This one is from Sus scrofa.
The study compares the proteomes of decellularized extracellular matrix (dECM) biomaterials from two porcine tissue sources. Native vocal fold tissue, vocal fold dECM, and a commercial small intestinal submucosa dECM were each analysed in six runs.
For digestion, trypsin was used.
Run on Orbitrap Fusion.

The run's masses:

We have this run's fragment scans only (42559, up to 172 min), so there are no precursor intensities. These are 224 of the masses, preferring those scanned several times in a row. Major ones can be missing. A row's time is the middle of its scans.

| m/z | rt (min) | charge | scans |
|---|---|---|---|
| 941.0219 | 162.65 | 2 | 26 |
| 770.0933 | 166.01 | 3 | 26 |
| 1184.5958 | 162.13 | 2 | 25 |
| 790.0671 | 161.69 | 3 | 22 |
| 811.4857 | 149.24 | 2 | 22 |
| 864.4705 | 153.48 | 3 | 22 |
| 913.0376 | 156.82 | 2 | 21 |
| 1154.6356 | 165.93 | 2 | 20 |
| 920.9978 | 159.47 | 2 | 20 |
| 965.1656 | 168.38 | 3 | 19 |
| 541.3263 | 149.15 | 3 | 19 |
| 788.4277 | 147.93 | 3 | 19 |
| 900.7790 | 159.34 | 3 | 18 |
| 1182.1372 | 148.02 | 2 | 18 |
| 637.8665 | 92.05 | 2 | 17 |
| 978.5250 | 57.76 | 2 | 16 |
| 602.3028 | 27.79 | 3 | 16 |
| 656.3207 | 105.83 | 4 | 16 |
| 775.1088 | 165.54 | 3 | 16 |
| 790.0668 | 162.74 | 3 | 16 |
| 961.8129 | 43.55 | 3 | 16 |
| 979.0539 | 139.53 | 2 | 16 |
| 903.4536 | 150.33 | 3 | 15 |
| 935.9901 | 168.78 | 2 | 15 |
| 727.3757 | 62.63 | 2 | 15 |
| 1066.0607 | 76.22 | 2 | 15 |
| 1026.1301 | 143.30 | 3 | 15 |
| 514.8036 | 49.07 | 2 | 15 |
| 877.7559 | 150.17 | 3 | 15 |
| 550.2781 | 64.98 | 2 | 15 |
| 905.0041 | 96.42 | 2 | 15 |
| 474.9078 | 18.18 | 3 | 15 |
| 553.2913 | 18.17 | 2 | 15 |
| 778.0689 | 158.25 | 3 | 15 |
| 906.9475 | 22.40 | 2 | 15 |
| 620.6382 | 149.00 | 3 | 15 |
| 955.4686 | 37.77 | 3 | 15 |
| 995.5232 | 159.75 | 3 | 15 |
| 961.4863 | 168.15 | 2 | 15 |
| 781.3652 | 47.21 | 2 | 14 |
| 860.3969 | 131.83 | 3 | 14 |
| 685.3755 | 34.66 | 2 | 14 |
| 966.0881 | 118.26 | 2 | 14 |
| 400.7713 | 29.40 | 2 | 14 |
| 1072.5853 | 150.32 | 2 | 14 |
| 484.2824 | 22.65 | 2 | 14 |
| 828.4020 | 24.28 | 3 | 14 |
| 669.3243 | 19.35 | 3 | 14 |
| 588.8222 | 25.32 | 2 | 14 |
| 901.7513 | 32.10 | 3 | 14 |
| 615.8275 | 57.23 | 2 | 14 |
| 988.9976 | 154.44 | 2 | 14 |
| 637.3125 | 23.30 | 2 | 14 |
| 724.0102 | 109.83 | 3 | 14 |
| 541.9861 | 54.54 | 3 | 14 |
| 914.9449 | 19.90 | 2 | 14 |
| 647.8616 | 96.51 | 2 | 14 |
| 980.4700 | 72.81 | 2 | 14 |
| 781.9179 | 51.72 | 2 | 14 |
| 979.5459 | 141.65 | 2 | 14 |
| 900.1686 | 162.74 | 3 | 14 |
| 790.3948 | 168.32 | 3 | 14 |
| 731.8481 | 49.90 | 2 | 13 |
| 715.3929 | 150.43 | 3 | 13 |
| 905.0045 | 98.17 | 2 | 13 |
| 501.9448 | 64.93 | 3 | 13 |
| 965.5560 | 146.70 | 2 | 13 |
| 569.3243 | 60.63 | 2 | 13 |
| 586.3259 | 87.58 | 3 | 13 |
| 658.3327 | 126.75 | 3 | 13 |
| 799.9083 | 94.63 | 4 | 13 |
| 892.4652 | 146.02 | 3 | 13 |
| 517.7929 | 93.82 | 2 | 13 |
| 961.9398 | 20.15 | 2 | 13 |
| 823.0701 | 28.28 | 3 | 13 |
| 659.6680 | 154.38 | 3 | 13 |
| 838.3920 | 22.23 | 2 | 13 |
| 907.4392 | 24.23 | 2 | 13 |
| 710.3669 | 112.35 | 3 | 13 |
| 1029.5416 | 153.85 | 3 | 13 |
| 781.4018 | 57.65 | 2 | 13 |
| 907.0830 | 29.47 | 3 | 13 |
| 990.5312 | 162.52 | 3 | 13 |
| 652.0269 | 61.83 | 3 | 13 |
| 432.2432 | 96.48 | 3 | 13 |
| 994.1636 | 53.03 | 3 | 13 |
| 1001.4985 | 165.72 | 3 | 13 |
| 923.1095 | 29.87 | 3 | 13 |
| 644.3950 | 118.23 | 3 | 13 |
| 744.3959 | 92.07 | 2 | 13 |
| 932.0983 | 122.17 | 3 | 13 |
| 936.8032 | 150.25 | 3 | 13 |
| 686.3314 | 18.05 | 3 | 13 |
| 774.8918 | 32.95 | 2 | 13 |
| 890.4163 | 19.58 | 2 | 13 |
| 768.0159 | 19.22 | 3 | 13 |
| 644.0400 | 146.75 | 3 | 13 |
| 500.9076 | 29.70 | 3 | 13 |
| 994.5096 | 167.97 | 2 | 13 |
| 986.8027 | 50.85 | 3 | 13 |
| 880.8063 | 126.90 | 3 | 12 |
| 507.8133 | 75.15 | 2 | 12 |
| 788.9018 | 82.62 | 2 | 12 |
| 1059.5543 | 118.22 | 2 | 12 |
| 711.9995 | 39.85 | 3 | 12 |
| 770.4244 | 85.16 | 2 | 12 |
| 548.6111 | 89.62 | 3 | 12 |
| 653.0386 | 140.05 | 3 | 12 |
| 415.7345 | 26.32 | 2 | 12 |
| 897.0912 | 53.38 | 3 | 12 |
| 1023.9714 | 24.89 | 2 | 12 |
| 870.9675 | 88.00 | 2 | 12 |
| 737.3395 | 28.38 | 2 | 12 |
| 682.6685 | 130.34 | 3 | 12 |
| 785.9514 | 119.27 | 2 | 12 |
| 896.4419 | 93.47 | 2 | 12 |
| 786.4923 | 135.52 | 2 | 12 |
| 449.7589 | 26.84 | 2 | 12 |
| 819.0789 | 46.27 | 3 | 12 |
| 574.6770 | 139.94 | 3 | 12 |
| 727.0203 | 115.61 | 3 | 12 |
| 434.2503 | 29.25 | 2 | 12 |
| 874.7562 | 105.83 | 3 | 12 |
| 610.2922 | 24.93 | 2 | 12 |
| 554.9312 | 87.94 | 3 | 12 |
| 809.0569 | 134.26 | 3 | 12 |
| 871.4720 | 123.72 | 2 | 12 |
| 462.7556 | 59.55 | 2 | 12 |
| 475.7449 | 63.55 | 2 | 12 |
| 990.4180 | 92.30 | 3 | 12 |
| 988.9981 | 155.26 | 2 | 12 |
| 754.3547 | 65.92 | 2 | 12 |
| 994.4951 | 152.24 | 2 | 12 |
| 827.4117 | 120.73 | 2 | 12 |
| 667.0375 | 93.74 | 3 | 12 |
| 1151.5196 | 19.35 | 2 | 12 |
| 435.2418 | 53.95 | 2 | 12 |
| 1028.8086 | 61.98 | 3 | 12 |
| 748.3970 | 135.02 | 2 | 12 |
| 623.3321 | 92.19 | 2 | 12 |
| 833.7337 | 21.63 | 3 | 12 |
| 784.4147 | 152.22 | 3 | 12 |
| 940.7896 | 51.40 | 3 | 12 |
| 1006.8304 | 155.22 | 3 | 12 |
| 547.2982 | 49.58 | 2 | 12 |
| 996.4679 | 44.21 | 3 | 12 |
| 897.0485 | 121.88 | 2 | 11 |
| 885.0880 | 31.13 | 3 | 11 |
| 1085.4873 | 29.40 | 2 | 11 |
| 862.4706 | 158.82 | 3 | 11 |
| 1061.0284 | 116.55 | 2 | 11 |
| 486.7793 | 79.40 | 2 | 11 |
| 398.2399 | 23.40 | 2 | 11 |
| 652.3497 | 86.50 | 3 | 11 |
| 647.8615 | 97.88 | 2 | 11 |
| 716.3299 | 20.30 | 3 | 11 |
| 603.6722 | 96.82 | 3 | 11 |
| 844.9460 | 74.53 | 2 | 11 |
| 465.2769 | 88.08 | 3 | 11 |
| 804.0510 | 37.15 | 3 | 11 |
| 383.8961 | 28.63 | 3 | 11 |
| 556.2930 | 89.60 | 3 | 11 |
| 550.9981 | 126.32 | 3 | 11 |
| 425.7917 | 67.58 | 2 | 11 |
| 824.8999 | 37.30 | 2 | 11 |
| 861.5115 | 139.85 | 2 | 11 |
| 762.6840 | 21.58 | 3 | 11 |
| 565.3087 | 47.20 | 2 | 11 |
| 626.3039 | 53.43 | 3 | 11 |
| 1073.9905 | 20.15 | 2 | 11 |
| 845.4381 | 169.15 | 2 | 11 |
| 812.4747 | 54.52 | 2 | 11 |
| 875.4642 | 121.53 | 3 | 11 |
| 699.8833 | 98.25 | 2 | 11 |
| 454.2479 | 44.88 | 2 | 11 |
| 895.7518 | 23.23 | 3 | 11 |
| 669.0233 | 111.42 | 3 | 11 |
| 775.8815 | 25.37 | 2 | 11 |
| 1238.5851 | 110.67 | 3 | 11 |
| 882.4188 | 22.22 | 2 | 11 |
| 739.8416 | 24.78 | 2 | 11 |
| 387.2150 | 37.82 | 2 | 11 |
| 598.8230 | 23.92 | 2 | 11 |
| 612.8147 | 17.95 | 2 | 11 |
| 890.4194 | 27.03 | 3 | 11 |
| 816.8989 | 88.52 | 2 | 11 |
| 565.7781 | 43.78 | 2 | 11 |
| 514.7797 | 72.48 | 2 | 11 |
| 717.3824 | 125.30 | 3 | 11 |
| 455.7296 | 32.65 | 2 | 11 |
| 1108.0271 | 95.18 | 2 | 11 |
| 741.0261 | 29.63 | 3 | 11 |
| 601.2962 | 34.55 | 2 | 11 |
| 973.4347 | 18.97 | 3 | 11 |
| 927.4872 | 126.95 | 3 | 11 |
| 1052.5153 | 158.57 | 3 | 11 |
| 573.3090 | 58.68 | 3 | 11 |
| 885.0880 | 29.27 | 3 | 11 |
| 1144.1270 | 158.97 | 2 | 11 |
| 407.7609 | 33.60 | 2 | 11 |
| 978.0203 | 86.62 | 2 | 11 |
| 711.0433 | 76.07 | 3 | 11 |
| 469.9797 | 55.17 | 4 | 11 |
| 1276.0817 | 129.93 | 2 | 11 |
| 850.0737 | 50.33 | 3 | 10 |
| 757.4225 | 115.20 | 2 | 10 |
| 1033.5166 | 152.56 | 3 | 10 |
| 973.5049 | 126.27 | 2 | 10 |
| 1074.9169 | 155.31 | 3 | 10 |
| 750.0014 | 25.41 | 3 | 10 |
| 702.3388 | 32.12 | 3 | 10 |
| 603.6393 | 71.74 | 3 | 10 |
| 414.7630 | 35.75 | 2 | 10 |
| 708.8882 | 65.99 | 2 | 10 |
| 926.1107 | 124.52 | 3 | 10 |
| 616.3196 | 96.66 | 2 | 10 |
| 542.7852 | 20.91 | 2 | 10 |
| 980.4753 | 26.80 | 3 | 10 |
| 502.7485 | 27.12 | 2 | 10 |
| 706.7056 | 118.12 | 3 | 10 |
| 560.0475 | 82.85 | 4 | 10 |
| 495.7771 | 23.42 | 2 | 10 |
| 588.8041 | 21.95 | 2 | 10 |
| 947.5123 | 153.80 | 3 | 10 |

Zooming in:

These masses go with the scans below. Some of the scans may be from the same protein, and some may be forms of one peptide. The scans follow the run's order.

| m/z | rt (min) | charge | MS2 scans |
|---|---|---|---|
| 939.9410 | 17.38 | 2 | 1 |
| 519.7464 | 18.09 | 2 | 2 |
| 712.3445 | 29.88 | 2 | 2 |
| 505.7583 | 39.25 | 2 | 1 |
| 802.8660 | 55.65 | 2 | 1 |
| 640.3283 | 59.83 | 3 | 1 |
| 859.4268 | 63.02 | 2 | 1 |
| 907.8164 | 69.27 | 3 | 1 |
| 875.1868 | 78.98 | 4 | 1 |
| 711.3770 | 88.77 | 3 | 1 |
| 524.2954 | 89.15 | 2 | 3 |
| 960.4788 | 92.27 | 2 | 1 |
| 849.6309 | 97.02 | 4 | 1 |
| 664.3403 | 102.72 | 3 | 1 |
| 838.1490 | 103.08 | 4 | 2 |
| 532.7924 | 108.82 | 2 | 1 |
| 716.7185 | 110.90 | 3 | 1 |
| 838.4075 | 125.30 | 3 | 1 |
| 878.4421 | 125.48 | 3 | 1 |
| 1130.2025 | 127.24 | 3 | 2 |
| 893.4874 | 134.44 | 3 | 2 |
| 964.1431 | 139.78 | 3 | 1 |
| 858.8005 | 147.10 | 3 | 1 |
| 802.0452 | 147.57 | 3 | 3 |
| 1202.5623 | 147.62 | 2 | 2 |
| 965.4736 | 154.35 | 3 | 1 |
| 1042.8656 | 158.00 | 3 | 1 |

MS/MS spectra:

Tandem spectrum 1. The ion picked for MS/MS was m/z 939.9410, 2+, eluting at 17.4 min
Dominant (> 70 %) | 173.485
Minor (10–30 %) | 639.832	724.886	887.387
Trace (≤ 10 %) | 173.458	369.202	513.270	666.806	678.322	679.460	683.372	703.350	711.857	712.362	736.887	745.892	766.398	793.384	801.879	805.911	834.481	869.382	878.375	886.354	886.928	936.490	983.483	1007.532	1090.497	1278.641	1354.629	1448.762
Possible identities: unidentified

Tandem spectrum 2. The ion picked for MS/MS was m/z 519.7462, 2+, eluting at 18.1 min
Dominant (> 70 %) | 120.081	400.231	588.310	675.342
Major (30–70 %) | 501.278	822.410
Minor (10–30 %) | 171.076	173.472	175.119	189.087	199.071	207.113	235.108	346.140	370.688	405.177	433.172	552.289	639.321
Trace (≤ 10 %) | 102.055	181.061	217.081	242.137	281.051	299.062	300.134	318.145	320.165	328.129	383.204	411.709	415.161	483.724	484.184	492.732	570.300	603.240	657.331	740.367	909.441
Possible identities:
1) ESFSSTPQR | almost certain, 99%
Source protein: Ig mu chain C region (A0A8D0SB03)
What each peak is: a1+ (102.055); imm. F (120.081); y1+ (175.119); a2+ (189.087); b2-H2O+ (199.071); internal-SF-CO (207.113); b2+ (217.081); internal-SF (235.108); y4-H2O++ (242.137); b3-H2O+ (346.140); y3-NH3+ (383.204); y3+ (400.231); y7++ (411.709); b4-H2O+ (433.172); y4+ (501.278); y5-H2O+ (570.300); y5+ (588.310); y6-H2O+ (657.331); y6+ (675.342); y7+ (822.410); y8+ (909.441)

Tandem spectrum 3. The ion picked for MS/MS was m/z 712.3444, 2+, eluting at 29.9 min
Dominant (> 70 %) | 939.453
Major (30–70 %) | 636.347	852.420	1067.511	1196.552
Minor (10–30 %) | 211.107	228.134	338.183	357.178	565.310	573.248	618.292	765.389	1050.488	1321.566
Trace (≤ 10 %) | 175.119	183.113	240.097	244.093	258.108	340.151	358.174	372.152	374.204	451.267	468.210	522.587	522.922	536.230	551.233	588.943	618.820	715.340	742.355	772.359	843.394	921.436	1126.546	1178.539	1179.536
Possible identities:
1) LNEQSSEANLYR | almost certain, 99%
Source protein: Protegrin-2 (NPG2, P32195) (or a close relative)
What each peak is: y1+ (175.119); b2-NH3+ (211.107); b2+ (228.134); internal-EQ-H2O (240.097); internal-NE (244.093); internal-EQ (258.108); y2+ (338.183); b3-NH3+ (340.151); b3+ (357.178); internal-NEQ (372.152); y3+ (451.267); b4-NH3+ (468.210); y4+ (565.310); y5+ (636.347); y6+ (765.389); y7+ (852.420); y8-H2O+ (921.436); y8+ (939.453); y9-NH3+ (1050.488); y9+ (1067.511); y10-H2O+ (1178.539); y10-NH3+ (1179.536); y10+ (1196.552)

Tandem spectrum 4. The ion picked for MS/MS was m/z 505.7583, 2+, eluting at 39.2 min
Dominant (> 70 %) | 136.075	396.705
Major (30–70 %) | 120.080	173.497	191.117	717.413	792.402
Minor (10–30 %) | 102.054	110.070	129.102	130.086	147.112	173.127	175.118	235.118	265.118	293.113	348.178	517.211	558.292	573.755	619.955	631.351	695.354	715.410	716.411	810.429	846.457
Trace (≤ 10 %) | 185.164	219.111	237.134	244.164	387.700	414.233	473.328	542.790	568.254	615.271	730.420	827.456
Possible identities:
1) AFPHYFTK | almost certain, 98%
Source protein: Cytochrome b-c1 complex subunit 8 (UQCRQ, A0A8D0SHY6)
What each peak is: imm. H (110.070); imm. F (120.080); y1-H2O+ (129.102); y1-NH3+ (130.086); imm. Y (136.075); y1+ (147.112); a2+ (191.117); b2+ (219.111); internal-PH (235.118); y5++ (348.178); y6-H2O++ (387.700); y6++ (396.705); y4+ (558.292); y5+ (695.354); y6+ (792.402)

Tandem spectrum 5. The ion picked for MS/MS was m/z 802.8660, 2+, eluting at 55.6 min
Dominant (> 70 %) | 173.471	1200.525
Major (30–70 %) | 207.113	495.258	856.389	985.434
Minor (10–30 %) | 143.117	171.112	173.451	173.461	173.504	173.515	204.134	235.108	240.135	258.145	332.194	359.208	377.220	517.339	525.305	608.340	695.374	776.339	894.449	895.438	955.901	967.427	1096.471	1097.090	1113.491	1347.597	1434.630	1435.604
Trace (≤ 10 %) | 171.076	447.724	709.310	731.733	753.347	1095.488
Possible identities:
1) VASFSQEC[Carboxymethyl]SLYQGK | almost certain, 99%
Source protein: Thiol proteinase inhibitor (KNG1, A0A8D1R1V5)
What each peak is: a2+ (143.117); b2+ (171.112); y2+ (204.134); internal-SF-CO (207.113); internal-SF (235.108); b3-H2O+ (240.135); b3+ (258.145); y3+ (332.194); y4+ (495.258); y5+ (608.340); y6+ (695.374); y12-NH3++ (709.310); y7+ (856.389); y8-H2O+ (967.427); y8+ (985.434); y9-H2O+ (1095.488); y9-NH3+ (1096.471); y9+ (1113.491); y10+ (1200.525); y11+ (1347.597); y12+ (1434.630)

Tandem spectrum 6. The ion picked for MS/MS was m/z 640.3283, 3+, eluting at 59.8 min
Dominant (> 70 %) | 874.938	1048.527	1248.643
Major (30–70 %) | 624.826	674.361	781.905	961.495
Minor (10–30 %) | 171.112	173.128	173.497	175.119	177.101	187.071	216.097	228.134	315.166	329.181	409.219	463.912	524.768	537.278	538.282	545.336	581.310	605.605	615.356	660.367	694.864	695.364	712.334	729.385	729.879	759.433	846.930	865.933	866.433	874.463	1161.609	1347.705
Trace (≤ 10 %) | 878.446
Possible identities:
1) GLGESQVSLSSDVDELKR | almost certain, 99%
Source protein: Cytoskeleton-associated protein 4 (A0A480YZR2)
What each peak is: b2+ (171.112); y1+ (175.119); internal-GE (187.071); internal-SQ (216.097); b3+ (228.134); internal-SQV (315.166); y9++ (524.768); y4+ (545.336); y10++ (581.310); y11++ (624.826); y5+ (660.367); y12++ (674.361); y13-H2O++ (729.385); y13-NH3++ (729.879); y6+ (759.433); y14++ (781.905); y16-H2O++ (865.933); y16-H2O++ M+1 (866.433); y7+ (874.463); y16++ (874.938); y8+ (961.495); y9+ (1048.527); y10+ (1161.609); y11+ (1248.643); y12+ (1347.705)

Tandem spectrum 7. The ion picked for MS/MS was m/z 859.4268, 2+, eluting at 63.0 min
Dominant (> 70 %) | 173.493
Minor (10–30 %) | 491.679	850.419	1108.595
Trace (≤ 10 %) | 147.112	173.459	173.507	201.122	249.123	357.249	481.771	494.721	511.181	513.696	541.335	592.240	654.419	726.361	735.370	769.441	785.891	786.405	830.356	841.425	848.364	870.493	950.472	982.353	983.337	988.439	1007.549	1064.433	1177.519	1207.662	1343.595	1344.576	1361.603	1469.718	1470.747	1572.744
Possible identities:
1) FTC[Carboxymethyl]TVTHTDLPSPLK | almost certain, 99%
Source protein: Ig mu chain C region (A0A8D0SB03)
What each peak is: y1+ (147.112); b2+ (249.123); y3+ (357.249); b4+ (511.181); y5+ (541.335); b5-H2O+ (592.240); y6+ (654.419); y13-H2O++ (726.361); y13++ (735.370); y7+ (769.441); y14++ (785.891); b7-H2O+ (830.356); b7+ (848.364); precursor-H2O++ (850.419); y8+ (870.493); y9+ (1007.549); b9+ (1064.433); y10+ (1108.595); b10+ (1177.519); y11+ (1207.662); b12-H2O+ (1343.595); b12+ (1361.603); y13+ (1469.718)

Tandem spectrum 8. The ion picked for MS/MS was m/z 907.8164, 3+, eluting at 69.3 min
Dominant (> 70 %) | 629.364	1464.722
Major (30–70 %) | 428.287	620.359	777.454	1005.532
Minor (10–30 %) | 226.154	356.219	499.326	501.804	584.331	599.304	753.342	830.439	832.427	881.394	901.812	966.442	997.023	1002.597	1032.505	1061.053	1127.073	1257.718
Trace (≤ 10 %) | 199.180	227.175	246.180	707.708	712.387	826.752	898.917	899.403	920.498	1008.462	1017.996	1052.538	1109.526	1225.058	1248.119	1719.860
Possible identities:
1) LLELDQPPKADEDPGTPKPVSFTVK | highly likely, 90%
Source protein: Protegrin-2 (NPG2, P32195) (or a close relative)
What each peak is: a2+ (199.180); internal-PK (226.154); b2+ (227.175); y2+ (246.180); b3+ (356.219); y9++ (501.804); b5+ (584.331); y12-H2O++ (620.359); y12++ (629.364); b6+ (712.387); y7+ (777.454); y23+++ (832.427); precursor-H2O+++ (901.812); y19-NH3++ (997.023); y9+ (1002.597); y19++ (1005.532); y20-NH3++ (1061.053); y21++ (1127.073); y12+ (1257.718); b13+ (1464.722); b16+ (1719.860)

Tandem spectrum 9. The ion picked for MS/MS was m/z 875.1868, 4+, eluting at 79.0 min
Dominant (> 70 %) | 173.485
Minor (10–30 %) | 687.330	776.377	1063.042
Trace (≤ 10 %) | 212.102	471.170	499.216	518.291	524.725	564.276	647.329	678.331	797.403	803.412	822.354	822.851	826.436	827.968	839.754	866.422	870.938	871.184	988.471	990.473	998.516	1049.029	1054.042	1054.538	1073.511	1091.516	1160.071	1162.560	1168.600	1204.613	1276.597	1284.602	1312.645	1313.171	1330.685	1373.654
Possible identities:
1) EGLNSVIKPTQYKPVPDEEPNATDVEETLER | highly likely, 90%
Source protein: Nuclear cap-binding protein subunit 1 (NCBP1, A0A4X1UCA5)
What each peak is: internal-PN (212.102); internal-PDEE (471.170); internal-PNATD (499.216); y4+ (518.291); y5+ (647.329); y12-H2O++ (678.331); y12++ (687.330); y6+ (776.377); b15++ (827.968); precursor-NH3++++ (870.938); precursor-NH3++++ M+1 (871.184); y8+ (990.473); b18++ (998.516); b19-H2O++ (1054.042); b19-NH3++ (1054.538); b19++ (1063.042); y9-H2O+ (1073.511); y9+ (1091.516); b21-NH3++ (1160.071); y10+ (1162.560); b21++ (1168.600); y11+ (1276.597); b12+ (1330.685); y12+ (1373.654)

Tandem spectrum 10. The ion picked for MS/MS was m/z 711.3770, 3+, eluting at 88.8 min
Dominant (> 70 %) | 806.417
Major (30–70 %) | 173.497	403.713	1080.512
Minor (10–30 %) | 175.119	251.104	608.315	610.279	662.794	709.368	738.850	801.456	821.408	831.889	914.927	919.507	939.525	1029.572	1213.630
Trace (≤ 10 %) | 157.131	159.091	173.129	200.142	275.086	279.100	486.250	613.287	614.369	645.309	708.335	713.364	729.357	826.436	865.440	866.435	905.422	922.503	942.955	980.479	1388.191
Possible identities:
1) VKQENLNLIC[Carboxymethyl]IPTSFQAR | highly likely, 90%
Source protein: Ribose-5-phosphate isomerase (RPIA, A2TLM1)
What each peak is: y1+ (175.119); y7++ (403.713); y5+ (608.315); y6+ (709.368); y7+ (806.417); b7+ (826.436); y8+ (919.507); b8-NH3+ (922.503); b8+ (939.525); y9+ (1080.512); b10+ (1213.630)

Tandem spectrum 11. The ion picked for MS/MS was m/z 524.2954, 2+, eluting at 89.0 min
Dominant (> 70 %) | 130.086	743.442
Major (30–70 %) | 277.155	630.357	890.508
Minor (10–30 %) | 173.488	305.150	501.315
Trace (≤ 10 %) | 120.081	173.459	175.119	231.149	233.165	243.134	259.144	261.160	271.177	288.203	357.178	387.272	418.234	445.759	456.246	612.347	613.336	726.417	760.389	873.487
Possible identities:
1) K[Carboxymethyl]PFTEVIR | less likely, 35%
2) QAAWRFIR | less likely, 10%
Different peptides fit this precursor.
Source protein: Alanine aminotransferase 1 (PPP1R16A, A0A287BMB4), if the peptide is right
What each peak is for the leading candidate: imm. F (120.081); y1+ (175.119); y2-NH3+ (271.177); y2+ (288.203); y3+ (387.272); b6+ (760.389)

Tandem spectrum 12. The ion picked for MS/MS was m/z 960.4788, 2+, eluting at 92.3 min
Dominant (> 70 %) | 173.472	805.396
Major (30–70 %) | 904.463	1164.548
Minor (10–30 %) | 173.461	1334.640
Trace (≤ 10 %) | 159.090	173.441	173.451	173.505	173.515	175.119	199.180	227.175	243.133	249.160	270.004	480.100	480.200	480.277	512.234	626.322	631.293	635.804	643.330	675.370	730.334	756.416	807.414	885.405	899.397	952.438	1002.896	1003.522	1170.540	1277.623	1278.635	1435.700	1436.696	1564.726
Possible identities:
1) LLEETGIC[Carboxymethyl]VVPGSGFGQR | almost certain, 99%
Source protein: Alanine aminotransferase 1 (PPP1R16A, A0A287BMB4)
What each peak is: y1+ (175.119); a2+ (199.180); b2+ (227.175); internal-LE (243.133); b6+ (643.330); b7+ (756.416); y8+ (805.396); y9+ (904.463); y10+ (1003.522); y11+ (1164.548); y12+ (1277.623); y12+ M+1 (1278.635); y13+ (1334.640); y14+ (1435.700); y14+ M+1 (1436.696); y15+ (1564.726)

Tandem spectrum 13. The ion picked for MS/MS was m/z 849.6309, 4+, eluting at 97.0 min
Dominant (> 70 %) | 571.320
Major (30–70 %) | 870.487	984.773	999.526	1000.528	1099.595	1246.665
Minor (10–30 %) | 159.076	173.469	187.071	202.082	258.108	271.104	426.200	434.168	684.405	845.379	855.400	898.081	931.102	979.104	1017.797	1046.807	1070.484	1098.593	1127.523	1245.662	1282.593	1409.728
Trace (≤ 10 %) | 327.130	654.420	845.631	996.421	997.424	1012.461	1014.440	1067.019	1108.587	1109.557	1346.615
Possible identities:
1) GEASVC[Carboxymethyl]VEDWESGDRFTC[Carboxymethyl]TVTHTDLPSPLK | highly likely, 90%
Source protein: Ig mu chain C region (A0A8D0SB03)
What each peak is: a2+ (159.076); b2+ (187.071); b3+ (258.108); b4-H2O+ (327.130); b5-H2O+ (426.200); y6+ (654.420); precursor-NH3++++ (845.379); precursor-NH3++++ M+1 (845.631); y8+ (870.487); y23+++ (898.081); y24+++ (931.102); y25+++ (984.773); y26+++ (1017.797); y27+++ (1046.807); y19++ (1067.019); y28+++ (1070.484); y23++ (1346.615)
Looks chimeric with: NSSYFVEWIPNNVK, charge 2, m/z 848.92; its peaks: b2+ (202.082); y5+ (571.320); y6+ (684.405); y8+ (999.526); y9+ (1098.593); y10+ (1245.662)

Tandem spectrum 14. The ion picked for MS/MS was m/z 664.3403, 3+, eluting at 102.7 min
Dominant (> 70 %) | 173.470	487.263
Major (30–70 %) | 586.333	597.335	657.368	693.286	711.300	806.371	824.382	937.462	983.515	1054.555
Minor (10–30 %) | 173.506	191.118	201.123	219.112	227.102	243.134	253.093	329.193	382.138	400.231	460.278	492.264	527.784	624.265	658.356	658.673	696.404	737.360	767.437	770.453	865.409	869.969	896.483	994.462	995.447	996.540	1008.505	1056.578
Possible identities:
1) DHEELSLLASEAVHAIEK | almost certain, 99%
Source protein: Carboxypeptidase B2 (CPB2, A0A8D1BB67)
What each peak is: internal-LS (201.123); internal-EL (243.134); b2+ (253.093); b3+ (382.138); y4+ (460.278); y9++ (492.264); y10++ (527.784); y5+ (597.335); b5+ (624.265); precursor-NH3+++ (658.673); b6-H2O+ (693.286); y6+ (696.404); b6+ (711.300); y7+ (767.437); b7-H2O+ (806.371); b7+ (824.382); y16++ (869.969); y8+ (896.483); b8+ (937.462); y9+ (983.515); b9+ (1008.505); y10+ (1054.555)
Looks chimeric with: AFLEEFGAEPELAVSAPGR, charge 3, m/z 664.00; its peaks: b2+ (219.112); y3+ (329.193); y4+ (400.231); y5+ (487.263); y6+ (586.333); y7+ (657.368); y8+ (770.453); b8+ (865.409)

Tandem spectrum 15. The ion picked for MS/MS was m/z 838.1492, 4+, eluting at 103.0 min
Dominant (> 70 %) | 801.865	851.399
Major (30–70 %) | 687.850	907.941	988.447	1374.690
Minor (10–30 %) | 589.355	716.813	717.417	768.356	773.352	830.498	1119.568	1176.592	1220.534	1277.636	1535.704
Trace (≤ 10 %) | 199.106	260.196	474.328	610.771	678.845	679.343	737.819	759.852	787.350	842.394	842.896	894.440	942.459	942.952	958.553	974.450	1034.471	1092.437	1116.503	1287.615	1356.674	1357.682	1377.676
Possible identities:
1) KPPDAGGC[Carboxymethyl]LHADPDLGVLC[Carboxymethyl]PTGC[Carboxymethyl]QLQDTLLK | almost certain, 99%
Source protein: Fibrinogen beta chain (A0A8D0Z5X4)
What each peak is: internal-PT (199.106); y2+ (260.196); y4+ (474.328); y5+ (589.355); b12++ (610.771); y12-H2O++ (678.845); y12-H2O++ M+1 (679.343); y12++ (687.850); b14++ (716.813); y6+ (717.417); y13++ (768.356); b15++ (773.352); b16++ (801.865); y7+ (830.498); b17-H2O++ (842.394); b17-H2O++ M+1 (842.896); b17++ (851.399); b18++ (907.941); y8+ (958.553); b19++ (988.447); b10+ (1034.471); y9+ (1119.568); y10+ (1176.592); b12+ (1220.534); y11+ (1277.636); y12-H2O+ (1356.674); y12-H2O+ M+1 (1357.682); y12+ (1374.690); y13+ (1535.704)

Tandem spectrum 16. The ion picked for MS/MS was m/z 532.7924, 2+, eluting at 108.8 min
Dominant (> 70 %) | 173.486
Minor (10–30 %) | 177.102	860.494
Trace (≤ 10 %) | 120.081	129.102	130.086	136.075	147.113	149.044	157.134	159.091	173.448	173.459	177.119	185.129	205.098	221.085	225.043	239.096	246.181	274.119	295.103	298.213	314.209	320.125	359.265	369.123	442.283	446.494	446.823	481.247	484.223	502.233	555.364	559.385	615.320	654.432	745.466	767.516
Possible identities:
1) GFDWSLLVK | almost certain, 99%
Source protein: Beta-glucuronidase (GUSB, Q4FAT7)
What each peak is: imm. F (120.081); y1-H2O+ (129.102); y1-NH3+ (130.086); y1+ (147.113); imm. W (159.091); a2+ (177.102); b2+ (205.098); y2+ (246.181); internal-SLL (314.209); b3+ (320.125); y3+ (359.265); internal-DWSL (502.233); y5+ (559.385); y6+ (745.466); y7+ (860.494)

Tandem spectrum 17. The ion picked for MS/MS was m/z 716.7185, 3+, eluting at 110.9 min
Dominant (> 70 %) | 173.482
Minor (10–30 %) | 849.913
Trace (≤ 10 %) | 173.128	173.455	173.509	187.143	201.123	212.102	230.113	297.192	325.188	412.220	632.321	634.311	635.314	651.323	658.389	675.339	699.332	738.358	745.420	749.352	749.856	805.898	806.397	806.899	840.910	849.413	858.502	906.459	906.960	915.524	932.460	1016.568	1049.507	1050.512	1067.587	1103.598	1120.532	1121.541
Possible identities:
1) TVLTSTEEALSTGLSGAVNVAK | highly likely, 90%
Source protein: Perilipin-4 (A0A8D1HU09)
What each peak is: a2+ (173.128); b2+ (201.123); y7+ (658.389); y8+ (745.420); y9+ (858.502); y10+ (915.524); b9+ (932.460); y11+ (1016.568); y12+ (1103.598)

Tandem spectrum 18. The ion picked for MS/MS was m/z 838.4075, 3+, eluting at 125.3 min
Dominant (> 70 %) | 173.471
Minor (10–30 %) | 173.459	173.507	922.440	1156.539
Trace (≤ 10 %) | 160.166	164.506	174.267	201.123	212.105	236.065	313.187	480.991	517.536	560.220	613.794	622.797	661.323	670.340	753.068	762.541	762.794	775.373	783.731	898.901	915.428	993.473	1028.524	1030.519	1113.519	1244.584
Possible identities:
1) DTDRQWLIDTLYAFNSGNVER | highly likely, 90%
Source protein: 26S proteasome non-ATPase regulatory subunit 13 (PSMD13, A0A5G2R6X9)
What each peak is: b10-H2O++ (613.794); b10++ (622.797); y6+ (661.323); b11-H2O++ (670.340); y7+ (775.373); b7+ (915.428); y8+ (922.440); y9+ (993.473); b8+ (1028.524); y10+ (1156.539); b10+ (1244.584)

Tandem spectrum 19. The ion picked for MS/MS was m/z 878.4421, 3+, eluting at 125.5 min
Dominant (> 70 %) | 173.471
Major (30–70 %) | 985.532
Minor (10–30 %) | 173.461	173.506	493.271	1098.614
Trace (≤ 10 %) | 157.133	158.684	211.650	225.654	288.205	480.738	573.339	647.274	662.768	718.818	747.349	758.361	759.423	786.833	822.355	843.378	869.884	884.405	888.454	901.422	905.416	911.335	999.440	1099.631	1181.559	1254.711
Possible identities:
1) QLFALSC[Carboxymethyl]TAEEQGVLPEDLSGVIR | highly likely, 90%
Source protein: Guanine nucleotide-binding protein G(i) subunit alpha-2 (GNAI2, Q06AS6)
What each peak is: y2+ (288.205); y9++ (493.271); b5+ (573.339); y7+ (759.423); b8-NH3+ (905.416); y9+ (985.532); y10+ (1098.614); y12+ (1254.711)

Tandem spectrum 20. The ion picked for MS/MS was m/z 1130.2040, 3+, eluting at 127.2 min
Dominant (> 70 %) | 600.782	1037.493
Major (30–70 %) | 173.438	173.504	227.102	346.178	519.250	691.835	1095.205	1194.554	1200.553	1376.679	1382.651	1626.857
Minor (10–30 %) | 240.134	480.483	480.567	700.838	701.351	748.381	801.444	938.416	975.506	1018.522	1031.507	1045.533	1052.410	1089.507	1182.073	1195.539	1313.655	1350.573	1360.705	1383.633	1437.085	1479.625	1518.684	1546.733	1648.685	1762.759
Possible identities:
1) HLDTEVNEVYISLLPAPPDPEEEEEAAGVEP | about even, 60%
Source protein: Heat shock protein beta-2 (A0A480KM31), if the peptide is right
What each peak is: y2-H2O+ (227.102); b9++ (519.250); b10++ (600.782); b12-H2O++ (691.835); b12++ (700.838); b13-H2O++ (748.381); b8+ (938.416); b9+ (1037.493); b10+ (1200.553); b11+ (1313.655); b12-H2O+ (1382.651); b12-NH3+ (1383.633); y14-H2O+ (1479.625); b14+ (1626.857); y17+ (1762.759)

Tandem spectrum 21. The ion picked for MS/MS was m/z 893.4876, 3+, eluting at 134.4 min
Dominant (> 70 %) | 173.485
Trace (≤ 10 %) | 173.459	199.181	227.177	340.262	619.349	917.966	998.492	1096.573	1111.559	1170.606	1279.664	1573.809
Possible identities:
1) LLLFPFLSPQKDPAIYTDPEVFK | highly likely, 90%
Source protein: Prostacyclin synthase (A0A4X1UHI7)
What each peak is: a2+ (199.181); b2+ (227.177); b3+ (340.262); y5+ (619.349); y16++ (917.966); y8+ (998.492); y19++ (1096.573); y11+ (1279.664)

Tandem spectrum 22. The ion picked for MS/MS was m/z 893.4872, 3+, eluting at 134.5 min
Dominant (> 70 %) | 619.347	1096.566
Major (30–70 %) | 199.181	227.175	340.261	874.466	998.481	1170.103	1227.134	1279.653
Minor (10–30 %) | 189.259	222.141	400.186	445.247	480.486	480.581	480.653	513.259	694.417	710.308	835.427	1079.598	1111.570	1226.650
The same precursor as scan 21 and at about the same time. Recurring here: scan 21's b2+, b3+, y5+, y8+, y11+ and y19++.
Possible identities:
1) LLLFPFLSPQKDPAIYTDPEVFK | highly likely, 90%
Source protein: Prostacyclin synthase (A0A4X1UHI7)
What each peak is: a2+ (199.181); b2+ (227.175); b3+ (340.261); internal-PFLS (445.247); y5+ (619.347); y7+ (835.427); y15++ (874.466); y8+ (998.481); y19++ (1096.566); y9+ (1111.570); y20++ (1170.103); y21++ (1226.650); y11+ (1279.653)

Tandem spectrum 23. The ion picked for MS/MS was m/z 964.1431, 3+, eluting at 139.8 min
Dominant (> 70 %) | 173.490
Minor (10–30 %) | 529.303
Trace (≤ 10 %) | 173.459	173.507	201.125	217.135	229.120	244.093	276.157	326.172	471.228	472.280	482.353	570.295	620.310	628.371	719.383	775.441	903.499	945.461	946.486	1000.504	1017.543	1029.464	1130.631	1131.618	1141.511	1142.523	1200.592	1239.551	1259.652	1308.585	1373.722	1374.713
Possible identities:
1) EVFPFPEVSQDELNEINQFVGPVEK | almost certain, 99%
Source protein: Complex I assembly factor ACAD9, mitochondrial (ACAD9, A0A8D1U5F4)
What each peak is: a2+ (201.125); b2+ (229.120); y2+ (276.157); internal-PEV (326.172); internal-PFPE (471.228); y4+ (472.280); y5+ (529.303); internal-PFPEV (570.295); b5+ (620.310); y6+ (628.371); y7+ (775.441); y8+ (903.499); y9+ (1017.543); y10+ (1130.631); y21-H2O++ (1200.592); y12+ (1373.722)

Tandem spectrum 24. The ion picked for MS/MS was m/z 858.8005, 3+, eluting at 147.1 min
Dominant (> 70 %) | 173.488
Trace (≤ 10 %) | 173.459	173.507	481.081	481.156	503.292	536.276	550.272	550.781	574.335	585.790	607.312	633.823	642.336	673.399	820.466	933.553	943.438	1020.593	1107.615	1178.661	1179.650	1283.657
Possible identities:
1) LTEDERNQLLAIASSLFVASQLR | highly likely, 90%
Source protein: Propionyl-CoA carboxylase alpha chain, mitochondrial (PCCA, P0DTA4)
What each peak is: y4+ (503.292); b9++ (550.272); y5+ (574.335); b11-NH3++ (633.823); b11++ (642.336); y6+ (673.399); y7+ (820.466); y8+ (933.553); y9+ (1020.593); y10+ (1107.615); y11+ (1178.661); b11+ (1283.657)

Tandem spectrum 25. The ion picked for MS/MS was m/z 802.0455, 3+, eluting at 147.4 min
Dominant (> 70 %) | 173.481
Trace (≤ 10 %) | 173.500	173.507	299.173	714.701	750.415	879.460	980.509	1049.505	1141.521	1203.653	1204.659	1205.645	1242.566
Possible identities:
1) C[Carboxymethyl]PALYWLSGLTC[Carboxymethyl]TEQNFITK | highly likely, 90%
Source protein: S-formylglutathione hydrolase (ESD, Q9GJT2)
What each peak is: y6+ (750.415); y7+ (879.460); y8+ (980.509); y9+ (1141.521); y10+ (1242.566)

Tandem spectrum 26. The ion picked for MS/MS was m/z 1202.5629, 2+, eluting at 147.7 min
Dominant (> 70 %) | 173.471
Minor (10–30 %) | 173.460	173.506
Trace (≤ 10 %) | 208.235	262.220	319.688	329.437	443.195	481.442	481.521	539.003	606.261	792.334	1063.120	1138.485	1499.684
Possible identities:
1) C[Carboxymethyl]PALYWLSGLTC[Carboxymethyl]TEQNFITK | about even, 60%
Source protein: S-formylglutathione hydrolase (ESD, Q9GJT2), if the peptide is right
What each peak is: b4+ (443.195); b5+ (606.261); b6+ (792.334); y13+ (1499.684)

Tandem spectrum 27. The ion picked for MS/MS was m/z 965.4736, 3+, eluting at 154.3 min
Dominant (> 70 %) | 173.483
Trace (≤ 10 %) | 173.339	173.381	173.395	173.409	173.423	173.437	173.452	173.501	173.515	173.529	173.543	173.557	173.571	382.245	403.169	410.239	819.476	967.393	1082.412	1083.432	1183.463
Possible identities:
1) C[Carboxymethyl]LQILAAGLFLPGSVGITDPC[Carboxymethyl]ESGNFR | about even, 60%
Source protein: Interleukin enhancer-binding factor 2 (ILF2, A0A8D1CDY2), if the peptide is right
What each peak is: b3+ (403.169); y8+ (967.393); y9+ (1082.412); y10+ (1183.463)

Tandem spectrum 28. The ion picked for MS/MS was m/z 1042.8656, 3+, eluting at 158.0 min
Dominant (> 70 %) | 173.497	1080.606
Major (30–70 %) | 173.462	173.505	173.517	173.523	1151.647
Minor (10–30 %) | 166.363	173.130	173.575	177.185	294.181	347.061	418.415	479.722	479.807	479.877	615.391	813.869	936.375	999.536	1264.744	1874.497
Possible identities:
1) NASSLC[Carboxymethyl]TSNPNSPITVFAIAPSFAGIFLTK | about even, 60%
Source protein: Ig mu chain C region (A0A8D0SB03), if the peptide is right
What each peak is: b9+ (936.375); y10+ (1080.606); y11+ (1151.647); y12+ (1264.744)

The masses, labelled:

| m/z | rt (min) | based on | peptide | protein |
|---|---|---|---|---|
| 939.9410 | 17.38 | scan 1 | unlabelled | - |
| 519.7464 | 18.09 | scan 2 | ESFSSTPQR | Ig mu chain C region (A0A8D0SB03) |
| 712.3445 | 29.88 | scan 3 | LNEQSSEANLYR | NPG2 (or a close relative) |
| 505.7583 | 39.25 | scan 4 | AFPHYFTK | UQCRQ |
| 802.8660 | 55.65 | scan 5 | VASFSQEC[Carboxymethyl]SLYQGK | KNG1 |
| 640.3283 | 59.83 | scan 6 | GLGESQVSLSSDVDELKR | Cytoskeleton-associated protein 4 (A0A480YZR2) |
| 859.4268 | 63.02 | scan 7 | FTC[Carboxymethyl]TVTHTDLPSPLK | Ig mu chain C region (A0A8D0SB03) |
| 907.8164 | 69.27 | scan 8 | LLELDQPPKADEDPGTPKPVSFTVK | NPG2 (or a close relative) |
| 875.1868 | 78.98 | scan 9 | EGLNSVIKPTQYKPVPDEEPNATDVEETLER | NCBP1 |
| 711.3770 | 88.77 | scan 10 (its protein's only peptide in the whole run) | VKQENLNLIC[Carboxymethyl]IPTSFQAR | RPIA (rests on one peptide) |
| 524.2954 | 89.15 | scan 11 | K[Carboxymethyl]PFTEVIR (only a guess) | PPP1R16A, if the peptide is right |
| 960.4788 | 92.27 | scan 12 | LLEETGIC[Carboxymethyl]VVPGSGFGQR | PPP1R16A |
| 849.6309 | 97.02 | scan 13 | GEASVC[Carboxymethyl]VEDWESGDRFTC[Carboxymethyl]TVTHTDLPSPLK | Ig mu chain C region (A0A8D0SB03) |
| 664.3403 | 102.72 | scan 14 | DHEELSLLASEAVHAIEK | CPB2 |
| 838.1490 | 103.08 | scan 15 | KPPDAGGC[Carboxymethyl]LHADPDLGVLC[Carboxymethyl]PTGC[Carboxymethyl]QLQDTLLK | Fibrinogen beta chain (A0A8D0Z5X4) |
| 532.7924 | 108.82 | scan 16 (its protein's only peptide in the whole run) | GFDWSLLVK | GUSB (rests on one peptide) |
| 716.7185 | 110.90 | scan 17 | TVLTSTEEALSTGLSGAVNVAK | Perilipin-4 (A0A8D1HU09) |
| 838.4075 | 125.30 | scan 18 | DTDRQWLIDTLYAFNSGNVER | PSMD13 |
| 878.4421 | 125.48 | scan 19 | QLFALSC[Carboxymethyl]TAEEQGVLPEDLSGVIR | GNAI2 |
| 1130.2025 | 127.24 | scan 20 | HLDTEVNEVYISLLPAPPDPEEEEEAAGVEP (uncertain) | Heat shock protein beta-2 (A0A480KM31), if the peptide is right |
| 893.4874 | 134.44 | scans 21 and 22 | LLLFPFLSPQKDPAIYTDPEVFK | Prostacyclin synthase (A0A4X1UHI7) |
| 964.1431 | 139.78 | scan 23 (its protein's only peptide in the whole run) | EVFPFPEVSQDELNEINQFVGPVEK | ACAD9 (rests on one peptide) |
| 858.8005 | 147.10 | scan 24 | LTEDERNQLLAIASSLFVASQLR | PCCA |
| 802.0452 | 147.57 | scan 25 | C[Carboxymethyl]PALYWLSGLTC[Carboxymethyl]TEQNFITK | ESD |
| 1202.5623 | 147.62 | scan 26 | C[Carboxymethyl]PALYWLSGLTC[Carboxymethyl]TEQNFITK (uncertain) | ESD, if the peptide is right |
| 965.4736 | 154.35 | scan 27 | C[Carboxymethyl]LQILAAGLFLPGSVGITDPC[Carboxymethyl]ESGNFR (uncertain) | ILF2, if the peptide is right |
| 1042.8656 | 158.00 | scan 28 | NASSLC[Carboxymethyl]TSNPNSPITVFAIAPSFAGIFLTK (uncertain) | Ig mu chain C region (A0A8D0SB03), if the peptide is right |

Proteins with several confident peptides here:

- Scans 2, 7 and 13: 3 peptides of Ig mu chain C region (A0A8D0SB03). These scans cover residues 193-201 and 357-386 of its 526 residues. Scan 28 may belong here too.
- Scans 3 and 8: 2 peptides of Protegrin-2 (NPG2, P32195). These scans cover residues 45-81 of its 147 residues. Each could also come from a close relative.